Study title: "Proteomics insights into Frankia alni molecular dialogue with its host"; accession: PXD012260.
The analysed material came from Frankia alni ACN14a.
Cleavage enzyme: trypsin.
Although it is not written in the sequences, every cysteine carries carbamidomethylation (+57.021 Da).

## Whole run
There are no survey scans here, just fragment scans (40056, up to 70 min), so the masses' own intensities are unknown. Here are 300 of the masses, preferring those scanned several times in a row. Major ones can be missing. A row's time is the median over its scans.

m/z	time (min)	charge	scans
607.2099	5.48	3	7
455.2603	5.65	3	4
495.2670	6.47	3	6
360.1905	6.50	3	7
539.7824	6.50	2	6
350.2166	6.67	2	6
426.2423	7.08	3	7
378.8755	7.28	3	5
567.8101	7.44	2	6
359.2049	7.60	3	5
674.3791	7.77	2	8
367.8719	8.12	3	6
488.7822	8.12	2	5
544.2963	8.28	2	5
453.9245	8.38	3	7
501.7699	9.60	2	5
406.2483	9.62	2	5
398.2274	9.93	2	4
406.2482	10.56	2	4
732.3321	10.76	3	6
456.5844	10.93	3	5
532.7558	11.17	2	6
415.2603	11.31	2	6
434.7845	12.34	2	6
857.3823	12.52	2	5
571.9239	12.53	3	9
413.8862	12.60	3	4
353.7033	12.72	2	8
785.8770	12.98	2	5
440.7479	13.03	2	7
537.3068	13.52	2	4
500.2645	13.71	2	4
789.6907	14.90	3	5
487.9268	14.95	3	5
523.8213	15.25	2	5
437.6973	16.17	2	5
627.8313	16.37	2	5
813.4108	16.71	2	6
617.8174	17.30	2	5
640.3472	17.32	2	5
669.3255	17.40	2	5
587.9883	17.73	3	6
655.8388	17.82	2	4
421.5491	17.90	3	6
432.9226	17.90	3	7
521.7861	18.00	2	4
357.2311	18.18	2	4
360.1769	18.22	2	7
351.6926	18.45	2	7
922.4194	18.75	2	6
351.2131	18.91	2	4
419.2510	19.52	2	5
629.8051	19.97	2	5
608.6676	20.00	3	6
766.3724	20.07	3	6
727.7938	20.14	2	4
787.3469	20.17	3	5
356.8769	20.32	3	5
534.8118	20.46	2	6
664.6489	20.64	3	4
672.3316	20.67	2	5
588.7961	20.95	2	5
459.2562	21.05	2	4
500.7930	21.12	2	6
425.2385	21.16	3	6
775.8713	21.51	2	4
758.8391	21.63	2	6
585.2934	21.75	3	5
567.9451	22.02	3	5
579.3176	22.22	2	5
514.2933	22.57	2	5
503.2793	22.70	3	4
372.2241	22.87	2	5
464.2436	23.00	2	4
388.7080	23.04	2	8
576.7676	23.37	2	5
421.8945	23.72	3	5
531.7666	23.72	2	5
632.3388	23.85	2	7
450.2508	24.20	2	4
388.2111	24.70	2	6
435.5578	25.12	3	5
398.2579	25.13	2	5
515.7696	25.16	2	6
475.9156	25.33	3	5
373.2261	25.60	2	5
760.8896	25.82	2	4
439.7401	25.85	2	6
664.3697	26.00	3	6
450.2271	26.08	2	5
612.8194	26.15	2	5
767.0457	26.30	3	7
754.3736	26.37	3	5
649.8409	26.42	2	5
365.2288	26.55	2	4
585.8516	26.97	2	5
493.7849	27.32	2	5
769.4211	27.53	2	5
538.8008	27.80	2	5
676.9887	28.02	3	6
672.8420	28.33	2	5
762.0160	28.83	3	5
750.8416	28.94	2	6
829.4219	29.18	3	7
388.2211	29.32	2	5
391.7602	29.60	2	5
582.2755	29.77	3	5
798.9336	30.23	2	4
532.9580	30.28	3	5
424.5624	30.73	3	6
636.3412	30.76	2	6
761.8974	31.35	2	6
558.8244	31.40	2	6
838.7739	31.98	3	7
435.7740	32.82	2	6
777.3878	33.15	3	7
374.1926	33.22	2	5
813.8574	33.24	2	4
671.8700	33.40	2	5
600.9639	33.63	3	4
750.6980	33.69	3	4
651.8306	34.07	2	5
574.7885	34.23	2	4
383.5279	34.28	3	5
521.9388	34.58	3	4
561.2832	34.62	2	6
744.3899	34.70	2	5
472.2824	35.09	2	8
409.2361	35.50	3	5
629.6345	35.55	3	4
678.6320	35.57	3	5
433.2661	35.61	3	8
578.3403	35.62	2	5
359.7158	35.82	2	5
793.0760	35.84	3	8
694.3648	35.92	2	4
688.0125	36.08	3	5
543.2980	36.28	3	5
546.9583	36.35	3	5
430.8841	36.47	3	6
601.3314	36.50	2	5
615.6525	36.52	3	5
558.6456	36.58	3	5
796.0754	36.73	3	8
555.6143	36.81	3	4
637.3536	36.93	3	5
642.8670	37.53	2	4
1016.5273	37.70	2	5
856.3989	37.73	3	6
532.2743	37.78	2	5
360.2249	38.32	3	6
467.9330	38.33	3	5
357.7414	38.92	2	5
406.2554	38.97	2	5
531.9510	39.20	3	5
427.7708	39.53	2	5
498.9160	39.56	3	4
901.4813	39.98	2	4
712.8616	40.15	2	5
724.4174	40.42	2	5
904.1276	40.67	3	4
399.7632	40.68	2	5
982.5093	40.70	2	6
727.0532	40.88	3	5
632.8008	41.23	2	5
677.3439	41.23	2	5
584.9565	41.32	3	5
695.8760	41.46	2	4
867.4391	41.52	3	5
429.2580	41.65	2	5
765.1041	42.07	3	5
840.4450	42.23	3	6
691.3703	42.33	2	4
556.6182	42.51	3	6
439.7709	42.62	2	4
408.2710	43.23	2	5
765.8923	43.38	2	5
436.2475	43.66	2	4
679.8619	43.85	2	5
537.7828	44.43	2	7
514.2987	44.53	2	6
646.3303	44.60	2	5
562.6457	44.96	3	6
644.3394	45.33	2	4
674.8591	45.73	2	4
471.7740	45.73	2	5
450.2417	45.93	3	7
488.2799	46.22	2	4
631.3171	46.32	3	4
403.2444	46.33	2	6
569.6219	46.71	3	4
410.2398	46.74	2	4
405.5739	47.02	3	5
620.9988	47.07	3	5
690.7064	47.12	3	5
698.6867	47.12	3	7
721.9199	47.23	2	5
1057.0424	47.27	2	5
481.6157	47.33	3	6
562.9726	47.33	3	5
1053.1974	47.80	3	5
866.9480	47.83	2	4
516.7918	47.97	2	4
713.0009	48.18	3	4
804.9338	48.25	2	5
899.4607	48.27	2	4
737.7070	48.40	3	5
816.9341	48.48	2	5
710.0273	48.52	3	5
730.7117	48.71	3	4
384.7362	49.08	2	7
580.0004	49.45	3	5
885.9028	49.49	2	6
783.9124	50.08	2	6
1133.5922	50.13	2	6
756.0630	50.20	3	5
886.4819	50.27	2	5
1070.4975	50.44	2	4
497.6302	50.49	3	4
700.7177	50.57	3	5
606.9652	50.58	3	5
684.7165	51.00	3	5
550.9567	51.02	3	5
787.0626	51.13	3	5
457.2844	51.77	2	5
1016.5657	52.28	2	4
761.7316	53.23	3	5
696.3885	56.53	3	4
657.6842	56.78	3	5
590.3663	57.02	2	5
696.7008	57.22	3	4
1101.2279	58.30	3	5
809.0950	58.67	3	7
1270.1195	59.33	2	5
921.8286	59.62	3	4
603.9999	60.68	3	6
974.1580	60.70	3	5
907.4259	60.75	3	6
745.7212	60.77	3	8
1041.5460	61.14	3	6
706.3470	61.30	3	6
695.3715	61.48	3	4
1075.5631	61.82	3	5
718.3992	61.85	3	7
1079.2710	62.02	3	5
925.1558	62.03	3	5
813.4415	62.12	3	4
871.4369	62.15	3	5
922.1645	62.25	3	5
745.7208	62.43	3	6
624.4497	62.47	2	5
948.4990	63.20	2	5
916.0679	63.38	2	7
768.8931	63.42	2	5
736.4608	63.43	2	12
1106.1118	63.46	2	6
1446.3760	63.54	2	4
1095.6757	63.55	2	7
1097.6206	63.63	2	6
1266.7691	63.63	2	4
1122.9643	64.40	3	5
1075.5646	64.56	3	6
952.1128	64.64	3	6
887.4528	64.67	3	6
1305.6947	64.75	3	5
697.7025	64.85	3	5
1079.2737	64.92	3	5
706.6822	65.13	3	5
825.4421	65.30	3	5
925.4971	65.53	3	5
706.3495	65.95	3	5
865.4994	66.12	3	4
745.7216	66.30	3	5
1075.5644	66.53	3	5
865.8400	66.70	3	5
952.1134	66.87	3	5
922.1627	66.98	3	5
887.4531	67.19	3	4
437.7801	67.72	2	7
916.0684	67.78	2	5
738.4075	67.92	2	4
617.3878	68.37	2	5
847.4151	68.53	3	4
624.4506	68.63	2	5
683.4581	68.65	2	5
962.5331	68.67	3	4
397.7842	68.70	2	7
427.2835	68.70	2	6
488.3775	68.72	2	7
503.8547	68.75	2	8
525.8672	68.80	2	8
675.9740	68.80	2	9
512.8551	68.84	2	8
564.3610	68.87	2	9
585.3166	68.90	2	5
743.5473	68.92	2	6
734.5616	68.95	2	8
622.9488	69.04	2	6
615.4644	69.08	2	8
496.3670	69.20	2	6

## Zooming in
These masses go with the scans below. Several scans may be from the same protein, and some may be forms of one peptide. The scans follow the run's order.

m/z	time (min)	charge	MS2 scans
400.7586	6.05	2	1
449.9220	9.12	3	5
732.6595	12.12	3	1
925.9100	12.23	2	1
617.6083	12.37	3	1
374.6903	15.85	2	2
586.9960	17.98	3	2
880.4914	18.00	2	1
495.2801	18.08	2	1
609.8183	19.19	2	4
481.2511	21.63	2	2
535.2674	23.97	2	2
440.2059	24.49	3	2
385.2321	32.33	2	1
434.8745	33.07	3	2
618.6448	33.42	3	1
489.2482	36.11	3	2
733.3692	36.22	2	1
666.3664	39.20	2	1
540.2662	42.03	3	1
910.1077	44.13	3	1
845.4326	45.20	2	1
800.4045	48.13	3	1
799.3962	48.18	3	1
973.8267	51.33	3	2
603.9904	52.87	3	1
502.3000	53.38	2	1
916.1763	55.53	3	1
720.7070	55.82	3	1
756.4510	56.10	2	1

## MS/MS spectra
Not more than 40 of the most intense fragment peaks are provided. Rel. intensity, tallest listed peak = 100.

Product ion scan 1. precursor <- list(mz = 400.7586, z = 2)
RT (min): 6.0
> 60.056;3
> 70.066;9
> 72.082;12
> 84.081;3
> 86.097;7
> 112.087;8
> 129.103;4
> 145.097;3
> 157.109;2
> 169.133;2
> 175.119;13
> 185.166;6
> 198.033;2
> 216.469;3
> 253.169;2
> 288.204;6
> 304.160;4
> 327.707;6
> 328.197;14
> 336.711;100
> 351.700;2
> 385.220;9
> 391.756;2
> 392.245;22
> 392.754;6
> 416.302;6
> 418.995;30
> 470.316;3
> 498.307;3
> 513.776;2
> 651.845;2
Best candidate: RLLSGVR
Confidence: 25%
Also possible: RIISGVR, probability 10%; none of these, probability 65%
Leucine and isoleucine cannot be told apart here.
Protein: Phosphodiesterase/alkaline phosphatase D (phoD, Q0RCX3), if the peptide is right
Assignments, taking the likeliest candidate: 392.245 prec-NH3++, 175.119 y_1, 72.082 imm. V, 112.087 imm. R-NH3, 86.097 imm. L/I, 470.316 b_4, 253.169 b_2-NH3, 157.109 y_1-H2O, 391.756 prec-H2O++

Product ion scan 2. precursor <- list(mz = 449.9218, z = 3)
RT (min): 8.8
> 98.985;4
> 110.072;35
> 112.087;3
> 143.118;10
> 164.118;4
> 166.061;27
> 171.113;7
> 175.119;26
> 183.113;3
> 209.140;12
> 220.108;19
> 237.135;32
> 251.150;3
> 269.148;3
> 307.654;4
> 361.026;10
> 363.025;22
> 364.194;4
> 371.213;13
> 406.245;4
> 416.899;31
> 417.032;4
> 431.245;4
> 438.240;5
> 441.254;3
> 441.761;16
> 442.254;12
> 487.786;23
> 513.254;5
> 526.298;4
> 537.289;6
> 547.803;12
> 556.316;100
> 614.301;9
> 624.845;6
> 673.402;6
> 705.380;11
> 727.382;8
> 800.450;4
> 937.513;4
Best candidate: VHHLRPAPGAHR
Confidence: 99%
Protein: Large ribosomal subunit protein uL15 (rplO, Q0RRQ2)
Assignments: 556.316 y_10++, 110.072 imm. H, 237.135 b_2, 416.899 y_11+++, 175.119 y_1, 487.786 y_9++, 371.213 y_10+++, 209.140 a_2, 547.803 y_10-NH3++, 705.380 y_7, 624.845 y_11++, 537.289 y_5, 431.245 y_8++, 112.087 imm. R-NH3, 269.148 y_5++, 251.150 internal-HL

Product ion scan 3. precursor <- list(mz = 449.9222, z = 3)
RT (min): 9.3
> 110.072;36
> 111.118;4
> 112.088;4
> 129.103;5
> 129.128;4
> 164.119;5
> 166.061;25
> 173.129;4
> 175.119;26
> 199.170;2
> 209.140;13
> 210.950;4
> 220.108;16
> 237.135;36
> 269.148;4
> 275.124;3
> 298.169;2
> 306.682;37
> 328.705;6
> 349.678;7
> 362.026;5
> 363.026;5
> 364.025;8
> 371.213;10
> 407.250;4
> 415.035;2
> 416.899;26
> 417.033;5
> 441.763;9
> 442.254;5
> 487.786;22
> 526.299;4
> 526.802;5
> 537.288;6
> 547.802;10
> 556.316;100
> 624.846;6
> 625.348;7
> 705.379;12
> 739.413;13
Same precursor as scan 2. Recurring here: scan 2's y_5, y_5++, y_7, y_9++, y_10++, y_10+++, y_11++ and y_11+++.
Best candidate: VHHLRPAPGAHR
Confidence: 99%
Protein: Large ribosomal subunit protein uL15 (rplO, Q0RRQ2)
Assignments: 556.316 y_10++, 237.135 b_2, 110.072 imm. H, 416.899 y_11+++, 175.119 y_1, 487.786 y_9++, 209.140 a_2, 705.379 y_7, 547.802 y_10-NH3++, 371.213 y_10+++, 625.348 y_11++ isotope, 537.288 y_5, 624.846 y_11++, 407.250 internal-HLR, 112.088 imm. R-NH3, 269.148 y_5++, 275.124 internal-HH

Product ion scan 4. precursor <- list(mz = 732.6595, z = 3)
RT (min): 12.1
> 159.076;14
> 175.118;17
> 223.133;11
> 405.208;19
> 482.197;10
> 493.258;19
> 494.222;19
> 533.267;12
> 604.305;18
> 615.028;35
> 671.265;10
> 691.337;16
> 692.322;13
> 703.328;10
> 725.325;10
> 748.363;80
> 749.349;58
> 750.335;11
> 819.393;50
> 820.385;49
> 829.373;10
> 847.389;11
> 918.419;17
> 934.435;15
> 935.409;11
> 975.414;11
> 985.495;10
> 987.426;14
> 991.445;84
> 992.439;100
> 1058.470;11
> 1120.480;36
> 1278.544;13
Best candidate: TDKGETASGASAQ[Deamidated]GDAGSAQTER
Confidence: 40%
Also possible: none of these, probability 60%
Protein: Large ribosomal subunit protein uL15 (rplO, Q0RRQ2), if the peptide is right
Assignments: 991.445 y_10, 748.363 y_7, 819.393 y_8, 1120.480 y_11, 405.208 y_3, 494.222 b_11-H2O++, 604.305 y_5, 918.419 b_10, 175.118 y_1, 691.337 y_6, 934.435 y_9, 987.426 b_11-H2O, 159.076 internal-AS, 1278.544 y_13, 533.267 y_4, 1058.470 b_12-H2O, 847.389 b_9, 703.328 b_7, 829.373 b_9-H2O

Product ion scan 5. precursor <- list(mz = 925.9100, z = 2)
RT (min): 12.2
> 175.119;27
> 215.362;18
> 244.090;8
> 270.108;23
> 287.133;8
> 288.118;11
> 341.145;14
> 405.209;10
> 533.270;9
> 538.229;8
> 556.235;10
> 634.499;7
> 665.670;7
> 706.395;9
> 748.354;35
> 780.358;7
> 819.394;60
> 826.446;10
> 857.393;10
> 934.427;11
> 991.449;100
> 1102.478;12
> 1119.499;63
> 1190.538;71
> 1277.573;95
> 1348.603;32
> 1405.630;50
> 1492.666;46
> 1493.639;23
Best candidate: GETASGASAQGDAGSAQTER
Confidence: 99%
Protein: Large ribosomal subunit protein uL15 (rplO, Q0RRQ2)
Assignments: 991.449 y_10, 1277.573 y_13, 1190.538 y_12, 1119.499 y_11, 819.394 y_8, 1405.630 y_15, 1492.666 y_16, 748.354 y_7, 1348.603 y_14, 175.119 y_1, 270.108 b_3-H2O, 341.145 b_4-H2O, 1102.478 y_11-NH3, 288.118 b_3, 934.427 y_9, 405.209 y_3, 556.235 b_7-H2O, 533.270 y_4, 287.133 y_2-NH3

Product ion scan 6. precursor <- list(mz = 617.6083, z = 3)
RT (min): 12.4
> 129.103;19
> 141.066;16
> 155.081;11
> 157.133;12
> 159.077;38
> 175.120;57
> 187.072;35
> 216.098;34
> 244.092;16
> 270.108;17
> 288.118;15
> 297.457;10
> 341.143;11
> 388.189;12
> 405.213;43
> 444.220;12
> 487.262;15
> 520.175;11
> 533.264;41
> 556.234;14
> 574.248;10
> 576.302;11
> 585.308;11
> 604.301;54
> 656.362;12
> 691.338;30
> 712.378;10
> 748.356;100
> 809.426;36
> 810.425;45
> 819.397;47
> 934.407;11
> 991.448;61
The same neutral mass as scan 5, at another charge and at about the same time. Recurring here: that scan's b_3, y_1, y_3, y_4, y_7, y_8, y_9 and y_10.
Best candidate: GETASGASAQGDAGSAQTER
Confidence: 99%
Protein: Large ribosomal subunit protein uL15 (rplO, Q0RRQ2)
Assignments: 748.356 y_7, 991.448 y_10, 175.120 y_1, 604.301 y_5, 819.397 y_8, 405.213 y_3, 533.264 y_4, 159.077 a_2, 187.072 b_2, 216.098 internal-ASG, 691.338 y_6, 270.108 b_3-H2O, 244.092 internal-GDA, 288.118 b_3, 556.234 b_7-H2O, 388.189 y_3-NH3, 934.407 y_9, 341.143 b_4-H2O, 574.248 b_7

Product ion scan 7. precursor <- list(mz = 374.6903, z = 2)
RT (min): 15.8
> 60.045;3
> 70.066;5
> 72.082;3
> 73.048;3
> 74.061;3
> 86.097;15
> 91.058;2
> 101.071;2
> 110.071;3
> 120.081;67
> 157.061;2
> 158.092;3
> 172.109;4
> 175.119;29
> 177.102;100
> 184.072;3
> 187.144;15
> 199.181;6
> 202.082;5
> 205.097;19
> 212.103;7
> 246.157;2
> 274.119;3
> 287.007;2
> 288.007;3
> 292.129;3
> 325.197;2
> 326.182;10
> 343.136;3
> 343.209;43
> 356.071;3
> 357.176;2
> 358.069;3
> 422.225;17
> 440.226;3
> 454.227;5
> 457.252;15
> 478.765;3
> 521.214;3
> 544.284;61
Best candidate: GFSNPAR
Confidence: 99%
Protein: Large ribosomal subunit protein uL15 (rplO, Q0RRQ2)
Assignments: 177.102 a_2, 120.081 imm. F, 544.284 y_5, 343.209 y_3, 175.119 y_1, 205.097 b_2, 457.252 y_4, 326.182 y_3-NH3, 212.103 internal-NP, 70.066 imm. P, 202.082 internal-SN, 274.119 b_3-H2O, 60.045 imm. S, 184.072 internal-SN-H2O, 440.226 y_4-NH3, 158.092 y_1-NH3, 292.129 b_3, 325.197 y_3-H2O, 246.157 y_2

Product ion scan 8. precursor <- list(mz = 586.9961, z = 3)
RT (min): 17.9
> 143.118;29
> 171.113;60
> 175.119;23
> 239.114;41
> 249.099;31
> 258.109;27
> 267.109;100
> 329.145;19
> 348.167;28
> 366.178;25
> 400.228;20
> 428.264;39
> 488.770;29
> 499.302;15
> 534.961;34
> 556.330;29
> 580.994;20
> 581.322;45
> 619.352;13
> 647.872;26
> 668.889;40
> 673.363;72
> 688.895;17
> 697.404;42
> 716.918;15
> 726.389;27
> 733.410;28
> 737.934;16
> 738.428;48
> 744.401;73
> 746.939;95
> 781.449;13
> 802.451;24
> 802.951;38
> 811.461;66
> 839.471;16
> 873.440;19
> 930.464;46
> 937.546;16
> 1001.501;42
Best candidate: HEVVAVVTRPDRPAGR
Confidence: 90%
Protein: Methionyl-tRNA formyltransferase (fmt, Q0RF89)
Assignments: 267.109 b_2, 746.939 y_14++, 811.461 y_15++, 738.428 y_14-NH3++, 581.322 prec-NH3+++, 697.404 y_13++, 239.114 a_2, 802.951 y_15-NH3++, 249.099 b_2-H2O, 556.330 y_5, 348.167 b_3-H2O, 647.872 y_12++, 366.178 b_3, 802.451 y_15-H2O++, 175.119 y_1, 400.228 y_4, 580.994 prec-H2O+++, 688.895 y_13-NH3++, 737.934 y_14-H2O++
Probably mixed in: VAAGEASSAPGVR [z=2] - 171.113 b_2, 428.264 y_4, 499.302 y_5, 673.363 y_7, 744.401 y_8, 873.440 y_9, 930.464 y_10, 1001.501 y_11

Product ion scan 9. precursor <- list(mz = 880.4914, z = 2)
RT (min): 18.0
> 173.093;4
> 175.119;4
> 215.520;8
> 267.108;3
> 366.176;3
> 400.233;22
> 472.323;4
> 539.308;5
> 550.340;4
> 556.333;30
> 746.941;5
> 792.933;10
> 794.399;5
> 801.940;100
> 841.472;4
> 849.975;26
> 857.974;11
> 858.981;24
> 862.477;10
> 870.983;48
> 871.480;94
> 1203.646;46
Best candidate: HEVVAVVTRPDRPAGR isolated at M+1
Confidence: 90%
Protein: Methionyl-tRNA formyltransferase (fmt, Q0RF89)
Assignments: 871.480 prec-NH3++, 870.983 prec-H2O++, 1203.646 b_11, 556.333 y_5, 400.233 y_4, 792.933 b_15++, 539.308 y_5-NH3, 746.941 y_14++, 175.119 y_1, 267.108 b_2, 366.176 b_3

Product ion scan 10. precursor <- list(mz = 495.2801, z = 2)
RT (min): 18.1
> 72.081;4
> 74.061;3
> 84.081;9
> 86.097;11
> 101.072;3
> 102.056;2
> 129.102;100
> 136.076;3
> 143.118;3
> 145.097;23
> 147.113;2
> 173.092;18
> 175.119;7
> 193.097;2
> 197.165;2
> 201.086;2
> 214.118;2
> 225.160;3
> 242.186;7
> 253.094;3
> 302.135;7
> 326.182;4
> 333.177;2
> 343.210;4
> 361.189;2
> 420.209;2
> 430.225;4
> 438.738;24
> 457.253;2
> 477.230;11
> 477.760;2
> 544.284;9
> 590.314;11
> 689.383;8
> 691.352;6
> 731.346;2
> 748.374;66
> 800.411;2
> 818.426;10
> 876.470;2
Against scan 7, this peptide measures about 241.18 Da heavier. Recurring here: that scan's y_1, y_3, y_4 and y_5.
Best candidate: LKGFSNPAR
Confidence: 99%
Protein: Large ribosomal subunit protein uL15 (rplO, Q0RRQ2)
Assignments: 748.374 y_7, 438.738 y_8++, 86.097 imm. L/I, 84.081 imm. K-NH3, 544.284 y_5, 242.186 b_2, 175.119 y_1, 691.352 y_6, 343.210 y_3, 326.182 y_3-NH3, 430.225 y_8-NH3++, 225.160 b_2-NH3, 457.253 y_4, 731.346 y_7-NH3, 876.470 y_8
Probably mixed in: TAEVLGSGEK [z=2] - 147.113 y_1, 173.092 b_2, 302.135 b_3, 333.177 y_3, 420.209 y_4, 477.230 y_5, 590.314 y_6, 689.383 y_7, 818.426 y_8

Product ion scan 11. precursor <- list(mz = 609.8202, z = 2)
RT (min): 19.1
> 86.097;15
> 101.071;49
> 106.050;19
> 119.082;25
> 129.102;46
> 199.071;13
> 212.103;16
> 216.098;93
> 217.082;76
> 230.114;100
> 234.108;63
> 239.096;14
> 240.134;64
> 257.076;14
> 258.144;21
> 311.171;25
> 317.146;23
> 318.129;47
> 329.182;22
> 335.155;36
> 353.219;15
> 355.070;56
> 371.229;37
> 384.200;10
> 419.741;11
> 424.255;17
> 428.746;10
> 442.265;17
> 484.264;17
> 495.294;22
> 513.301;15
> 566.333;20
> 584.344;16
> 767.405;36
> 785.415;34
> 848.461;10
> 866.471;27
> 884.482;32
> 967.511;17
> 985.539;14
Best candidate: EKIAAAGGSVTQS
Confidence: 99%
Protein: Large ribosomal subunit protein uL15 (rplO, Q0RRQ2)
Assignments: 230.114 internal-TQ, 216.098 y_2-H2O, 217.082 y_2-NH3, 240.134 b_2-H2O, 234.108 y_2, 101.071 imm. Q, 318.129 y_3-NH3, 371.229 b_3, 767.405 b_9-H2O, 335.155 y_3, 785.415 b_9, 884.482 b_10, 866.471 b_10-H2O, 311.171 internal-VTQ-H2O, 317.146 y_3-H2O, 495.294 b_5-H2O, 329.182 internal-VTQ, 258.144 b_2, 566.333 b_6-H2O, 106.050 y_1, 484.264 b_11-H2O++, 967.511 b_11-H2O, 424.255 b_4-H2O, 442.265 b_4, 584.344 b_6, 212.103 internal-TQ-H2O, 86.097 imm. L/I, 353.219 b_3-H2O, 513.301 b_5, 985.539 b_11

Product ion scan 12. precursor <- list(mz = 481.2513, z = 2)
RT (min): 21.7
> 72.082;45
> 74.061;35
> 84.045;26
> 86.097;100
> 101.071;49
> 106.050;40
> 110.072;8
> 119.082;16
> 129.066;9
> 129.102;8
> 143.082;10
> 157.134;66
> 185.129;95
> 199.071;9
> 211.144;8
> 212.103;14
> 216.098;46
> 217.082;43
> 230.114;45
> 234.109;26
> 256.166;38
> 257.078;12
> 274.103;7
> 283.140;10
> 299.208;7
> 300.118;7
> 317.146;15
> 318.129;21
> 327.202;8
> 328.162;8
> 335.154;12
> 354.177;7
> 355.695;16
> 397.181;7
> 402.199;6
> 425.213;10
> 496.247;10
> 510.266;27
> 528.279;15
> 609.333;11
Compared with scan 11, the neutral mass is about 257.14 Da lighter. Recurring here: that scan's y_1, y_2 and y_3. Shifted by that mass: scan 11's b_4 to 185.129 (b_2 here), b_5 to 256.166 (b_3 here), b_6 to 327.202 (b_4 here), b_9 to 528.279 (b_7 here).
Best candidate: IAAAGGSVTQS
Confidence: 99%
Protein: Large ribosomal subunit protein uL15 (rplO, Q0RRQ2)
Assignments: 86.097 imm. L/I, 185.129 b_2, 157.134 a_2, 101.071 imm. Q, 216.098 y_2-H2O, 72.082 imm. V, 230.114 internal-TQ, 217.082 y_2-NH3, 106.050 y_1, 256.166 b_3, 74.061 imm. T, 510.266 b_7-H2O, 84.045 imm. Q-NH3, 234.109 y_2, 318.129 y_3-NH3, 528.279 b_7, 317.146 y_3-H2O, 212.103 internal-TQ-H2O, 335.154 y_3, 609.333 b_8-H2O, 143.082 internal-AA, 129.066 internal-AG, 327.202 b_4, 299.208 a_4

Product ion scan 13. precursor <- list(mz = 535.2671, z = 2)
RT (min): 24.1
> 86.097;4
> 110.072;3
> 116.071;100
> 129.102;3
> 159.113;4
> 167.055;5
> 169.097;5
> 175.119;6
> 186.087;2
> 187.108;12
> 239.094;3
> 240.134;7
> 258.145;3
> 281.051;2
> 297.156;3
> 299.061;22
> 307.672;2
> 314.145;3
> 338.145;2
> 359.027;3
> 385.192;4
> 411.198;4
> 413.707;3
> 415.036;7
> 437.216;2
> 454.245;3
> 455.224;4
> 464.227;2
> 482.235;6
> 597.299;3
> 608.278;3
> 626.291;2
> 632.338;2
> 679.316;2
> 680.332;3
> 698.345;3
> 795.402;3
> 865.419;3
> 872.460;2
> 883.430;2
Best candidate: VSAAGSPAGAGGAP
Confidence: 90%
Protein: Methionyl-tRNA formyltransferase (fmt, Q0RF89)
Assignments: 116.071 y_1, 187.108 b_2, 240.134 b_3-H2O, 169.097 b_2-H2O, 159.113 a_2, 411.198 internal-PAGAGG, 455.224 b_6-H2O, 297.156 internal-PAGA, 698.345 b_9, 597.299 y_8, 258.145 b_3, 680.332 b_9-H2O, 865.419 b_12-H2O, 883.430 b_12, 186.087 internal-GAG

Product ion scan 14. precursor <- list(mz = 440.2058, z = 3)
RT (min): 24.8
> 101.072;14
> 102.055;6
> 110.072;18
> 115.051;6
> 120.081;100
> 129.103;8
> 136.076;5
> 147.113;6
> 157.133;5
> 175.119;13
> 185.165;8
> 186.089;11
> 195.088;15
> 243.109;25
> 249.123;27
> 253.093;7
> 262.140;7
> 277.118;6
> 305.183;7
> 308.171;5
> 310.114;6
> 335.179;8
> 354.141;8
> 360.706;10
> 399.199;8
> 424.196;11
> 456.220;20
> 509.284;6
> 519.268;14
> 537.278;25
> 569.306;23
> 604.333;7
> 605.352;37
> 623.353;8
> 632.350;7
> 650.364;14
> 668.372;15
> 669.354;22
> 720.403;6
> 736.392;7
Best candidate: FEGGQMPLHM[Oxidation]R
Confidence: 90%
Protein: Large ribosomal subunit protein uL15 (rplO, Q0RRQ2)
Assignments: 120.081 imm. F, 605.352 y_5-CH4SO, 249.123 a_2, 243.109 internal-GGQ, 669.354 y_5, 456.220 y_7-NH3++, 110.072 imm. H, 101.072 imm. Q, 175.119 y_1, 335.179 y_5++, 736.392 y_6-CH4SO, 102.055 imm. E, 277.118 b_2
Probably mixed in: GHTGALIVLGHDK [z=3] - 147.113 y_1, 195.088 b_2, 262.140 y_2, 399.199 y_3, 424.196 b_5, 537.278 b_6, 569.306 y_5, 650.364 b_7, 668.372 y_6

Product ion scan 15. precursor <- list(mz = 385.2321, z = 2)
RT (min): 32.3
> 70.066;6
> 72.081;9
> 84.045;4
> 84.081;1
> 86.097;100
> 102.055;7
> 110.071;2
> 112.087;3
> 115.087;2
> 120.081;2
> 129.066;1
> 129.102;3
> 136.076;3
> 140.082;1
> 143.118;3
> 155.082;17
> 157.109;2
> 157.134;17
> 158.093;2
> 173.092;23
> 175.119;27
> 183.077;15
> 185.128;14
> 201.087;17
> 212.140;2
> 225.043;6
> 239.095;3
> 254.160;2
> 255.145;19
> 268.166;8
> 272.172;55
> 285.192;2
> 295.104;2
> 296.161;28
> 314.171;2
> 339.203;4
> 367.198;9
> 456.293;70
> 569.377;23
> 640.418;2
Best candidate: EALAIPR
Confidence: 99%
Protein: Methionyl-tRNA formyltransferase (fmt, Q0RF89)
Assignments: 86.097 imm. L/I, 456.293 y_4, 272.172 y_2, 296.161 b_3-H2O, 175.119 y_1, 173.092 a_2, 569.377 y_5, 255.145 y_2-NH3, 157.134 internal-AL-CO, 201.087 b_2, 183.077 b_2-H2O, 185.128 internal-AL, 367.198 b_4-H2O, 102.055 a_1, 70.066 imm. P, 84.045 imm. E-H2O, 112.087 imm. R-NH3, 314.171 b_3, 285.192 y_5++, 158.093 y_1-NH3, 254.160 y_2-H2O, 157.109 y_1-H2O, 640.418 y_6

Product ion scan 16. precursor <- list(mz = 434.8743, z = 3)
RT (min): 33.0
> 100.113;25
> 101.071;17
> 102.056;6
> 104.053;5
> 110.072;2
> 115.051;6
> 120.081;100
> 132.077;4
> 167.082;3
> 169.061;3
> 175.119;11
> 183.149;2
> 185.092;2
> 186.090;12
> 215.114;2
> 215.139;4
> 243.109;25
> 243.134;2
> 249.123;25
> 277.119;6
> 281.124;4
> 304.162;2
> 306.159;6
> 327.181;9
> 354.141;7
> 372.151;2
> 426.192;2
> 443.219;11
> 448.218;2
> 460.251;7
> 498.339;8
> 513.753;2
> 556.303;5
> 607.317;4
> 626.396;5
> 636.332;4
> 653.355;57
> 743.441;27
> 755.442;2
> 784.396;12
Compared with scan 14, the neutral mass is about 15.99 Da lighter. Shared peaks include that scan's b_2 and y_1. Moved by the same mass, divided by the ion's charge: scan 14's y_5 to 653.355, y_5++ to 327.181.
Best candidate: FEGGQMPLHMR
Confidence: 99%
Protein: Large ribosomal subunit protein uL15 (rplO, Q0RRQ2)
Assignments: 120.081 imm. F, 653.355 y_5, 249.123 a_2, 243.109 internal-GGQ, 101.071 imm. Q, 186.090 internal-GQ, 784.396 y_6, 443.219 y_3, 175.119 y_1, 327.181 y_5++, 277.119 b_2, 115.051 internal-GG, 306.159 y_2, 102.056 imm. E, 556.303 y_4, 104.053 imm. M, 636.332 y_5-NH3, 448.218 y_7-NH3++, 110.072 imm. H, 513.753 y_9++, 426.192 y_3-NH3, 372.151 internal-EGGQ

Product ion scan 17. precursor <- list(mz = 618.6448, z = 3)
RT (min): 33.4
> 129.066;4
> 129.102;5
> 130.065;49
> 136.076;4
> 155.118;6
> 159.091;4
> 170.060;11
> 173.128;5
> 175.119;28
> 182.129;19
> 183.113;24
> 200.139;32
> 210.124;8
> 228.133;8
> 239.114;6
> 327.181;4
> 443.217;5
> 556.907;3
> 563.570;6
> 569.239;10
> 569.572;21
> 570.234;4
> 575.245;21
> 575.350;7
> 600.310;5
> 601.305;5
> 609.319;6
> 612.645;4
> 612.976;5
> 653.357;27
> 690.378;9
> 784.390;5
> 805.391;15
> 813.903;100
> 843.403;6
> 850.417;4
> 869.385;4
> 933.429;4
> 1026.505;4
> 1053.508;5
Relative to scan 16, the neutral mass is about 551.31 Da heavier. The peaks in common include that scan's y_1, y_3, y_5, y_5++ and y_6.
Best candidate: QVPARFEGGQMPLHMR
Confidence: 90%
Protein: Large ribosomal subunit protein uL15 (rplO, Q0RRQ2)
Assignments: 813.903 y_14++, 200.139 a_2, 175.119 y_1, 653.357 y_5, 805.391 y_14-NH3++, 228.133 b_2, 210.124 b_2-H2O, 1053.508 b_10-NH3, 601.305 internal-PARFE, 443.217 y_3, 612.976 prec-NH3+++, 784.390 y_6, 327.181 y_5++, 1026.505 y_9, 612.645 prec-H2O+++

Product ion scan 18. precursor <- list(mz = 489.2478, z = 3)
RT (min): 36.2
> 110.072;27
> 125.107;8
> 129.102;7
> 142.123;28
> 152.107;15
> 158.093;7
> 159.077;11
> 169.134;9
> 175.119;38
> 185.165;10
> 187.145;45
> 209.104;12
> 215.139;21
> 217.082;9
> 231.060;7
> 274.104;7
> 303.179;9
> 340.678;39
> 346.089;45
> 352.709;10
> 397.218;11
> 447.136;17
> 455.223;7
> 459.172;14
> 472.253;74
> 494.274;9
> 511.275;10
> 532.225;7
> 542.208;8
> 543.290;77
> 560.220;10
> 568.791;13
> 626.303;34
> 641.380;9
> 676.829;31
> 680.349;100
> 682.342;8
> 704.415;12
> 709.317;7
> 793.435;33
Best candidate: LTDDDLLHAPAER
Confidence: 99%
Protein: Methionyl-tRNA formyltransferase (fmt, Q0RF89)
Assignments: 680.349 y_6, 543.290 y_5, 472.253 y_4, 187.145 a_2, 346.089 internal-DDD, 340.678 y_6++, 175.119 y_1, 626.303 y_11++, 793.435 y_7, 676.829 y_12++, 110.072 imm. H, 215.139 b_2, 447.136 internal-TDDD, 459.172 internal-DDDL, 568.791 y_10++, 209.104 internal-HA, 397.218 y_7++, 511.275 y_9++, 560.220 b_5, 217.082 internal-TD, 542.208 b_5-H2O, 158.093 y_1-NH3, 455.223 y_4-NH3, 231.060 internal-DD, 532.225 a_5

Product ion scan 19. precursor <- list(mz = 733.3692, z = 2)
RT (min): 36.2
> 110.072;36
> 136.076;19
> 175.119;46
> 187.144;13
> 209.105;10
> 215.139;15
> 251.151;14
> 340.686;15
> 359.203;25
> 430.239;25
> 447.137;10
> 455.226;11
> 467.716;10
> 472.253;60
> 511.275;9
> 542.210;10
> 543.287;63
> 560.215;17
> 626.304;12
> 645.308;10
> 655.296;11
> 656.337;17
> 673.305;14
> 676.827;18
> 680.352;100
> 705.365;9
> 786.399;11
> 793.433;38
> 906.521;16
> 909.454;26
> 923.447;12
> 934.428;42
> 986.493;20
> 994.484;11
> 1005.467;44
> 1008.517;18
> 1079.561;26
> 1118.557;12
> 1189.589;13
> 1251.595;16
The same neutral mass as scan 18, in a different charge state and at about the same time. Shared peaks include that scan's y_1, y_4, y_5, y_6, y_7, y_9++, y_11++ and y_12++.
Best candidate: LTDDDLLHAPAER
Confidence: 99%
Protein: Methionyl-tRNA formyltransferase (fmt, Q0RF89)
Assignments: 680.352 y_6, 543.287 y_5, 472.253 y_4, 175.119 y_1, 793.433 y_7, 110.072 imm. H, 676.827 y_12++, 560.215 b_5, 906.521 y_8, 1251.595 y_11, 215.139 b_2, 673.305 b_6, 251.151 internal-LH, 187.144 a_2, 626.304 y_11++, 1118.557 y_10-H2O, 923.447 b_8, 994.484 b_9, 455.226 y_4-NH3, 655.296 b_6-H2O, 209.105 internal-HA, 542.210 b_5-H2O, 447.137 internal-TDDD, 645.308 a_6, 511.275 y_9++

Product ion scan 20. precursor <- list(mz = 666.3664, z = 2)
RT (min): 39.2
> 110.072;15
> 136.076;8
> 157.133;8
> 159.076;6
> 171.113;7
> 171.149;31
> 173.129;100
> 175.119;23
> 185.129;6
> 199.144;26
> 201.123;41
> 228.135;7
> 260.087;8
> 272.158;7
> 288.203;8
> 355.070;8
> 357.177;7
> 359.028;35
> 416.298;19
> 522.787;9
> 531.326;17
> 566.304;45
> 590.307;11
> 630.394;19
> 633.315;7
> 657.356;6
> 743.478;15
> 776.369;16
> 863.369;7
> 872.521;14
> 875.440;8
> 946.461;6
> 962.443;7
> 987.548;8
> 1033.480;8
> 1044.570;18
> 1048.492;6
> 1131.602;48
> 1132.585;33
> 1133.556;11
Best candidate: SLSGDELVDKLR
Confidence: 90%
Protein: Large ribosomal subunit protein uL29 (rpmC, Q0RRR3)
Assignments: 173.129 a_2, 1131.602 y_10, 566.304 y_10++, 201.123 b_2, 175.119 y_1, 416.298 y_3, 630.394 y_5, 1044.570 y_9, 531.326 y_4, 743.478 y_6, 872.521 y_7, 522.787 y_9++, 288.203 y_2, 987.548 y_8, 260.087 internal-SGD, 657.356 prec-H2O++

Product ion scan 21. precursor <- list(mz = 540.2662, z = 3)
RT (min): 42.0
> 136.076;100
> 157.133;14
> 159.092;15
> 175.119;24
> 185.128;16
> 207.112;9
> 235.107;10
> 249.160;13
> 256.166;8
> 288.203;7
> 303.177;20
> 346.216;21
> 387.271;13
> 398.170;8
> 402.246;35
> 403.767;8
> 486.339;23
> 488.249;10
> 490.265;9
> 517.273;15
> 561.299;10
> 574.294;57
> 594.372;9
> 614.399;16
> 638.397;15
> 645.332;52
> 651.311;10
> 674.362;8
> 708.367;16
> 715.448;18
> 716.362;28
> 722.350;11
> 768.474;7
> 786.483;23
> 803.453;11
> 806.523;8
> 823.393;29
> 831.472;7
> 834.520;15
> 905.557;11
Best candidate: IAAYYASYAAGDVAGR
Confidence: 99%
Protein: SnoaL-like domain-containing protein (FRAAL4373, Q0RHL1)
Assignments: 136.076 imm. Y, 574.294 y_6, 645.332 y_7, 402.246 y_4, 716.362 y_8, 175.119 y_1, 303.177 y_3, 185.128 b_2, 517.273 y_5, 157.133 a_2, 722.350 b_7-H2O, 235.107 internal-AY, 207.112 internal-AY-CO, 256.166 b_3, 398.170 internal-AYY
Probably mixed in: LGLRPTPVATQVVLR [z=3] - 288.203 y_2, 387.271 y_3, 486.339 y_4, 614.399 y_5, 638.397 b_6, 715.448 y_6, 786.483 y_7, 834.520 b_8, 905.557 b_9

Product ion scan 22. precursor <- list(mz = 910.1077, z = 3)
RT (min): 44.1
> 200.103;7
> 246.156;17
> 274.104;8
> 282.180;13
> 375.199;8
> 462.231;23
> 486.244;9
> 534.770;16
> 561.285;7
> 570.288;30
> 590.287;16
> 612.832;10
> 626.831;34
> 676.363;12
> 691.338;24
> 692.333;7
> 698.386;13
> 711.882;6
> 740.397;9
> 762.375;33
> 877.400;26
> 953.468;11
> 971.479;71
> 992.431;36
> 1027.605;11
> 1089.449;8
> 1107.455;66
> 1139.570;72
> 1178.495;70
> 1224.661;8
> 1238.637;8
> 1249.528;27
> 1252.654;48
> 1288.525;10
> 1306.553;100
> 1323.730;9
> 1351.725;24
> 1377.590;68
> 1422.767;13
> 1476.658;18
Best candidate: ERELGITGDPALVAGAADDDATQSERA
Confidence: 99%
Protein: Large ribosomal subunit protein uL29 (rpmC, Q0RRR3)
Assignments: 1306.553 y_13, 1139.570 b_11, 971.479 b_9, 1178.495 y_11, 1377.590 y_14, 1107.455 y_10, 1252.654 b_12, 992.431 y_9, 626.831 b_12++, 762.375 y_7, 570.288 b_11++, 1249.528 y_12, 877.400 y_8, 1351.725 b_13, 691.338 y_6, 462.231 y_4, 1476.658 y_15, 246.156 y_2, 590.287 y_5, 534.770 b_10++, 698.386 b_6, 1422.767 b_14, 282.180 internal-PAL, 676.363 b_13++, 953.468 b_9-H2O, 740.397 b_15++, 486.244 b_9++, 1323.730 a_13, 375.199 y_3, 1224.661 a_12, 274.104 internal-TGD, 1089.449 y_10-H2O, 200.103 internal-AGA, 561.285 b_11-H2O++, 711.882 b_14++

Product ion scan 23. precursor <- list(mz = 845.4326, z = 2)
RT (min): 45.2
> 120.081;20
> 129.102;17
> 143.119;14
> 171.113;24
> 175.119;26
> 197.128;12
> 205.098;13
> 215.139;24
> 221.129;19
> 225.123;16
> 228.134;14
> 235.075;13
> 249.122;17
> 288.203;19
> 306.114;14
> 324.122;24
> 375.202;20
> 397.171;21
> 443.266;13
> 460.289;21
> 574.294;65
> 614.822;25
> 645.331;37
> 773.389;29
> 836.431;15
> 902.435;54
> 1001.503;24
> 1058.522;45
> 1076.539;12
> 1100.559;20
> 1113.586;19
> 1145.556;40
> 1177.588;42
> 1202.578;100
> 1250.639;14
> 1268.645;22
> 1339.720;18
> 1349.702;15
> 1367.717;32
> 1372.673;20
Best candidate: FGLGLGSGVEQAPASGSR
Confidence: 99%
Protein: Uncharacterized protein (FRAAL2280, Q0RNF9)
Assignments: 1202.578 y_13, 574.294 y_6, 902.435 y_9, 1058.522 y_11, 1145.556 y_12, 645.331 y_7, 773.389 y_8, 175.119 y_1, 171.113 internal-GL, 1001.503 y_10, 375.202 b_4, 120.081 imm. F, 1372.673 y_15, 836.431 prec-H2O++, 228.134 internal-GLG, 143.119 internal-GL-CO, 205.098 b_2

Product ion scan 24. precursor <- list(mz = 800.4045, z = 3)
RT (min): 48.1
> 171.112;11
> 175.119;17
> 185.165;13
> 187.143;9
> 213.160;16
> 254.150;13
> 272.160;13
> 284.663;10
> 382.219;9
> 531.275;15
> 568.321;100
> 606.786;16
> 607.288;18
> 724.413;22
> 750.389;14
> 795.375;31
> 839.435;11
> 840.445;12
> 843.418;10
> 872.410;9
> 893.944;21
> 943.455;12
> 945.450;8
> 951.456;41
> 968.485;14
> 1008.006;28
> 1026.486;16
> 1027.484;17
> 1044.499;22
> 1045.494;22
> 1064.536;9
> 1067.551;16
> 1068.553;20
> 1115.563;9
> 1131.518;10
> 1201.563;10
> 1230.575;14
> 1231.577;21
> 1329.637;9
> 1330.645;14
Best candidate: RDSPVTTDATWVVEDGVPGARPA isolated at M+3
Confidence: 90%
Protein: Phosphodiesterase/alkaline phosphatase D (phoD, Q0RCX3)
Assignments: 568.321 y_6, 951.456 y_10-NH3, 724.413 y_8, 1044.499 b_10, 1045.494 b_10 isotope, 1231.577 b_11 isotope, 1068.553 y_11 isotope, 607.288 b_11-NH3++, 1027.484 b_20++, 1067.551 y_11, 606.786 b_11-H2O++, 1026.486 b_10-H2O, 968.485 y_10, 1230.575 b_11, 1330.645 b_12 isotope, 254.150 internal-GVP, 943.455 b_9, 840.445 y_9 isotope, 839.435 y_9, 284.663 y_6++, 382.219 internal-PGAR, 1329.637 b_12, 872.410 b_8

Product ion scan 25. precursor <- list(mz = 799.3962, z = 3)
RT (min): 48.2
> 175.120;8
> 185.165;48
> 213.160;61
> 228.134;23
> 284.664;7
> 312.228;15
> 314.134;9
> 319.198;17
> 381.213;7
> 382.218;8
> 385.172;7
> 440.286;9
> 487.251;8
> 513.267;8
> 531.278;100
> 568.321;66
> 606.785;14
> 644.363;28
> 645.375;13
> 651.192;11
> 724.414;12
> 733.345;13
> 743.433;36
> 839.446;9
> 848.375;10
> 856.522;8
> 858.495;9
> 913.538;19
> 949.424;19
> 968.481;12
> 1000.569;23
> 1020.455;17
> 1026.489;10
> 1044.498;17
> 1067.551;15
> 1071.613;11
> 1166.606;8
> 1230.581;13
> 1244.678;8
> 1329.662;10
Best candidate: RDSPVTTDATWVVEDGVPGARPA
Confidence: 90%
Protein: Phosphodiesterase/alkaline phosphatase D (phoD, Q0RCX3)
Assignments: 568.321 y_6, 1044.498 b_10, 1067.551 y_11, 606.785 b_11-H2O++, 1230.581 b_11, 968.481 y_10, 724.414 y_8, 1329.662 b_12, 1026.489 b_10-H2O, 839.446 y_9, 382.218 internal-PGAR, 1166.606 y_12, 284.664 y_6++

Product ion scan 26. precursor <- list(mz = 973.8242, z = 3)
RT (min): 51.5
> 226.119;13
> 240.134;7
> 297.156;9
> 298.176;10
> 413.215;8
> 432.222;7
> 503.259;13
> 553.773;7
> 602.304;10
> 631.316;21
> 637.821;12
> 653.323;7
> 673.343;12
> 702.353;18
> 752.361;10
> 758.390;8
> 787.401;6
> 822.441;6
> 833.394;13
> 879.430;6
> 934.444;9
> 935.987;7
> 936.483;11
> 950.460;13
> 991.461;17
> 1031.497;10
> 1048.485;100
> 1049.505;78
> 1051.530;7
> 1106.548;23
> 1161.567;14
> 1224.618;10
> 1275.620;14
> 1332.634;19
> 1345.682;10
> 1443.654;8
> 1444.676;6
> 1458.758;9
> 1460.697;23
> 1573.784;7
Best candidate: TPVPGNSPEAVGPAALGAGNIGGTMAGAAQER isolated at M+1
Confidence: 99%
Protein: Phosphodiesterase/alkaline phosphatase D (phoD, Q0RCX3)
Assignments: 1048.485 y_11, 1460.697 y_16, 1106.548 b_12, 631.316 y_6, 1332.634 y_14, 702.353 y_7, 991.461 y_10, 1161.567 y_12, 1275.620 y_13, 503.259 y_4, 226.119 internal-GPA, 950.460 b_10, 833.394 y_8, 1345.682 b_15, 298.176 b_3, 297.156 internal-GPAA, 934.444 y_9, 1458.758 b_16, 1443.654 y_16-NH3, 1573.784 y_17, 240.134 internal-PAA, 653.323 b_7, 432.222 y_3, 787.401 y_17++, 879.430 b_9

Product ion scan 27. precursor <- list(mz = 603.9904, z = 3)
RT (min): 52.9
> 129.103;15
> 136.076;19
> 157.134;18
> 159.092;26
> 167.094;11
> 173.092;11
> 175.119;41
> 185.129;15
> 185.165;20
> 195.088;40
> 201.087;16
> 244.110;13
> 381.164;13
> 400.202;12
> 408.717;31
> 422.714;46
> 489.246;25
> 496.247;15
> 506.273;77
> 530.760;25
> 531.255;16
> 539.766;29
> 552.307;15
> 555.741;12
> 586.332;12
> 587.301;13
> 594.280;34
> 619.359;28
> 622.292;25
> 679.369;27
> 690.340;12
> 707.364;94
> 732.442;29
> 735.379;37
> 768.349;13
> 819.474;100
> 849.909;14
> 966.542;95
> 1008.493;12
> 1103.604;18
Best candidate: HGWVNLHFSLLPAYR
Confidence: 99%
Protein: Methionyl-tRNA formyltransferase (fmt, Q0RF89)
Assignments: 819.474 y_7, 966.542 y_8, 707.364 b_6, 506.273 y_4, 422.714 b_7++, 175.119 y_1, 195.088 b_2, 594.280 b_5, 732.442 y_6, 539.766 b_9++, 619.359 y_5, 679.369 a_6, 159.092 imm. W, 489.246 y_4-NH3, 530.760 b_9-H2O++, 136.076 imm. Y, 1103.604 y_9, 531.255 b_9-NH3++, 552.307 y_9++, 496.247 b_8++, 587.301 b_10-H2O++, 244.110 internal-GW, 381.164 b_3, 690.340 b_6-NH3, 400.202 internal-WVN, 167.094 a_2

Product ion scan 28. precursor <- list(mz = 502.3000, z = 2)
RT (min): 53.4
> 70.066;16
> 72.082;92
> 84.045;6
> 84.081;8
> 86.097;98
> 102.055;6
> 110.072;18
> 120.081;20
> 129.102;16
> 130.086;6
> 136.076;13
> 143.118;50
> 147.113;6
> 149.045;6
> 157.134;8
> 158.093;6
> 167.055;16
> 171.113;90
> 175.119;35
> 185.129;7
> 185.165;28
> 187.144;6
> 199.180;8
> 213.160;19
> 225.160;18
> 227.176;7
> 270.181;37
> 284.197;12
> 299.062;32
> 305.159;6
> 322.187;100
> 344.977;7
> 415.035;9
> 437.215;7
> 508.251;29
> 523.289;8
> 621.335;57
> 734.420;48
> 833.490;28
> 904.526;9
Best candidate: VAVLLADFR
Confidence: 99%
Protein: Thioredoxin reductase (FRAAL1961, Q0RPC2)
Assignments: 322.187 y_2, 86.097 imm. L/I, 72.082 imm. V, 171.113 b_2, 621.335 y_5, 143.118 a_2, 734.420 y_6, 270.181 b_3, 175.119 y_1, 508.251 y_4, 833.490 y_7, 185.165 internal-VL-CO, 120.081 imm. F, 213.160 internal-VL, 284.197 internal-AVL, 904.526 y_8, 199.180 internal-LL-CO, 157.134 internal-LA-CO, 437.215 y_3, 227.176 internal-LL, 185.129 internal-LA, 158.093 y_1-NH3, 305.159 y_2-NH3

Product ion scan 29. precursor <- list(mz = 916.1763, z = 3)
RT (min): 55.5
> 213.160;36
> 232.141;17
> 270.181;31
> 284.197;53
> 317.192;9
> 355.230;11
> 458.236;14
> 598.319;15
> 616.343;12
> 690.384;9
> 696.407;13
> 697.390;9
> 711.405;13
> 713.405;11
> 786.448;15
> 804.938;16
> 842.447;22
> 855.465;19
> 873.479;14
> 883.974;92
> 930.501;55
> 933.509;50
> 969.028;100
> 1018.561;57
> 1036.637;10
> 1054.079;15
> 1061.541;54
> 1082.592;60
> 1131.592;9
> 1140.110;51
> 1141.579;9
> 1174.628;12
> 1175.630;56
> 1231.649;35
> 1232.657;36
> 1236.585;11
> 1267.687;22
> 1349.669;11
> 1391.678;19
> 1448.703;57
Best candidate: LVALADGAVAVGTGTAPVLLDEVRPEGR
Confidence: 99%
Protein: Methionyl-tRNA formyltransferase (fmt, Q0RF89)
Assignments: 969.028 y_19++, 883.974 y_17++, 1082.592 y_22++, 1018.561 y_20++, 1175.630 y_24++, 284.197 b_3, 1140.110 y_23++, 933.509 y_18++, 213.160 b_2, 270.181 internal-VAV, 1267.687 y_26++, 842.447 y_7, 855.465 y_16++, 232.141 y_2, 804.938 y_15++, 1054.079 y_21++, 458.236 y_4, 711.405 b_8, 713.405 y_6, 1131.592 y_23-NH3++, 690.384 y_12++

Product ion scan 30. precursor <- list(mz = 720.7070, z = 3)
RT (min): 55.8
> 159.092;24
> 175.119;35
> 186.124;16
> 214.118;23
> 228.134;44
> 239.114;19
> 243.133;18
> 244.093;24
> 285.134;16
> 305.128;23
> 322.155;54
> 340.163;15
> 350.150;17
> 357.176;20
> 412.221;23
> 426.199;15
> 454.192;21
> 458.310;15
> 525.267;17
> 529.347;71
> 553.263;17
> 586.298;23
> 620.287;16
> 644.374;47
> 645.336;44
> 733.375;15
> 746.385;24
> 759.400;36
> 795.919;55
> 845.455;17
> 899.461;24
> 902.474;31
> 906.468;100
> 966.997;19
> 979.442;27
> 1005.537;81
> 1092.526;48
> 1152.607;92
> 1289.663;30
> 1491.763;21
Best candidate: GGLENVVTTHFVFDDAGLIR
Confidence: 99%
Protein: SnoaL-like domain-containing protein (FRAAL4373, Q0RHL1)
Assignments: 906.468 y_8, 1152.607 y_10, 1005.537 y_9, 529.347 y_5, 795.919 y_14++, 644.374 y_6, 228.134 b_3, 645.336 y_11++, 759.400 y_7, 175.119 y_1, 902.474 y_16++, 1289.663 y_11, 244.093 internal-EN, 746.385 y_13++, 214.118 internal-NV, 454.192 b_5-NH3, 1491.763 y_13, 357.176 b_4, 966.997 y_17++, 239.114 internal-TH, 243.133 internal-LE, 845.455 y_15++, 553.263 b_6-NH3, 285.134 internal-HF, 186.124 internal-NV-CO, 340.163 internal-TTH, 458.310 y_4

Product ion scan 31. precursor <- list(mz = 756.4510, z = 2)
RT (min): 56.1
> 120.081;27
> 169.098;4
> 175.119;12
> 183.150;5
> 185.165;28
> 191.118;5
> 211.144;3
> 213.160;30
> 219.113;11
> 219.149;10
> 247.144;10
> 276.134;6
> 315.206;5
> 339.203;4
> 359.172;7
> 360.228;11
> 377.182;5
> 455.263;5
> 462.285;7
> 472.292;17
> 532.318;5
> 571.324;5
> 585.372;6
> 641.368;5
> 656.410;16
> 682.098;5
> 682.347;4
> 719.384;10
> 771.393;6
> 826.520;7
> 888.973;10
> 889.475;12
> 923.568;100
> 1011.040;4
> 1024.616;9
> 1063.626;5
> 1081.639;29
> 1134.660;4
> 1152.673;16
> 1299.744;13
Best candidate: LVFAGTPAVALPSLR
Confidence: 99%
Protein: Methionyl-tRNA formyltransferase (fmt, Q0RF89)
Assignments: 923.568 y_9, 213.160 b_2, 1081.639 y_11, 185.165 a_2, 120.081 imm. F, 472.292 y_4, 656.410 y_6, 1152.673 y_12, 1299.744 y_13, 175.119 y_1, 219.113 internal-FA, 360.228 b_3, 219.149 internal-VF-CO, 247.144 internal-VF, 1024.616 y_10, 826.520 y_8, 462.285 y_9++, 585.372 y_5, 276.134 internal-FAG, 191.118 internal-FA-CO, 377.182 internal-FAGT, 532.318 y_11-H2O++, 1063.626 y_11-H2O, 455.263 y_4-NH3, 641.368 y_13-H2O++, 571.324 b_6-H2O, 183.150 internal-LP-CO, 339.203 internal-PAVA, 1134.660 y_12-H2O, 169.098 internal-PA, 211.144 internal-LP

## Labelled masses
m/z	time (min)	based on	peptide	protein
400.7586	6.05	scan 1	RLLSGVR (only a guess)	phoD, if the peptide is right
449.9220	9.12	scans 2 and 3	VHHLRPAPGAHR	rplO
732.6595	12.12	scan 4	TDKGETASGASAQ[Deamidated]GDAGSAQTER (only a guess)	rplO, if the peptide is right
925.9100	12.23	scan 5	GETASGASAQGDAGSAQTER	rplO
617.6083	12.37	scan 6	GETASGASAQGDAGSAQTER	rplO
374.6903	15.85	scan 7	GFSNPAR	rplO
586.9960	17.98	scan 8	HEVVAVVTRPDRPAGR	fmt
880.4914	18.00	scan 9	HEVVAVVTRPDRPAGR isolated at M+1	fmt
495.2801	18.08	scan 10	LKGFSNPAR	rplO
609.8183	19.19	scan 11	EKIAAAGGSVTQS	rplO
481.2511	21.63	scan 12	IAAAGGSVTQS	rplO
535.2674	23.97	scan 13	VSAAGSPAGAGGAP	fmt
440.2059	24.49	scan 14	FEGGQMPLHM[Oxidation]R	rplO
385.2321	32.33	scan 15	EALAIPR	fmt
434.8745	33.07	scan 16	FEGGQMPLHMR	rplO
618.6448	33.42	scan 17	QVPARFEGGQMPLHMR	rplO
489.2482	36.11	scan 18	LTDDDLLHAPAER	fmt
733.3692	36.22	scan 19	LTDDDLLHAPAER	fmt
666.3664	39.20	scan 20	SLSGDELVDKLR	rpmC
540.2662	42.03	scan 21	IAAYYASYAAGDVAGR	SnoaL-like domain-containing protein (Q0RHL1)
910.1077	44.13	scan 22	ERELGITGDPALVAGAADDDATQSERA	rpmC
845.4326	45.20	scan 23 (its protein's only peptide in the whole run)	FGLGLGSGVEQAPASGSR	Uncharacterized protein (Q0RNF9) (rests on one peptide)
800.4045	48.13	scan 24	RDSPVTTDATWVVEDGVPGARPA isolated at M+3	phoD
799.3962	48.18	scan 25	RDSPVTTDATWVVEDGVPGARPA	phoD
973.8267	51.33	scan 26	TPVPGNSPEAVGPAALGAGNIGGTMAGAAQER isolated at M+1	phoD
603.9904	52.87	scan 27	HGWVNLHFSLLPAYR	fmt
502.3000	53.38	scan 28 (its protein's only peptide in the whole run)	VAVLLADFR	Thioredoxin reductase (Q0RPC2) (rests on one peptide)
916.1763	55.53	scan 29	LVALADGAVAVGTGTAPVLLDEVRPEGR	fmt
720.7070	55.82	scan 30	GGLENVVTTHFVFDDAGLIR	SnoaL-like domain-containing protein (Q0RHL1)
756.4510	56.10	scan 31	LVFAGTPAVALPSLR	fmt

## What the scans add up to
- Scans 2, 3, 5, 6, 7, 10, 11, 12, 14, 16 and 17: 8 peptides of Large ribosomal subunit protein uL15 (rplO, Q0RRQ2). These scans cover residues 10-29, 35-46, 74-89, 93-101 and 164-176 of its 176 residues. Scan 4 may belong here too.
- Scans 8, 9, 13, 15, 18, 19, 27, 29 and 31: 7 peptides of Methionyl-tRNA formyltransferase (fmt, Q0RF89). These scans cover residues 3-17, 25-40, 95-116, 264-291 and 305-331 of its 331 residues.
- Scans 20 and 22: 2 peptides of Large ribosomal subunit protein uL29 (rpmC, Q0RRR3). These scans cover residues 12-23 and 63-89 of its 89 residues.
- Scans 21 and 30: 2 peptides of SnoaL-like domain-containing protein (FRAAL4373, Q0RHL1). These scans cover residues 31-46 and 113-132 of its 159 residues.
- Scans 24, 25 and 26: 2 peptides of Phosphodiesterase/alkaline phosphatase D (phoD, Q0RCX3). These scans cover residues 367-398 and 555-577 of its 577 residues. Scan 1 may belong here too.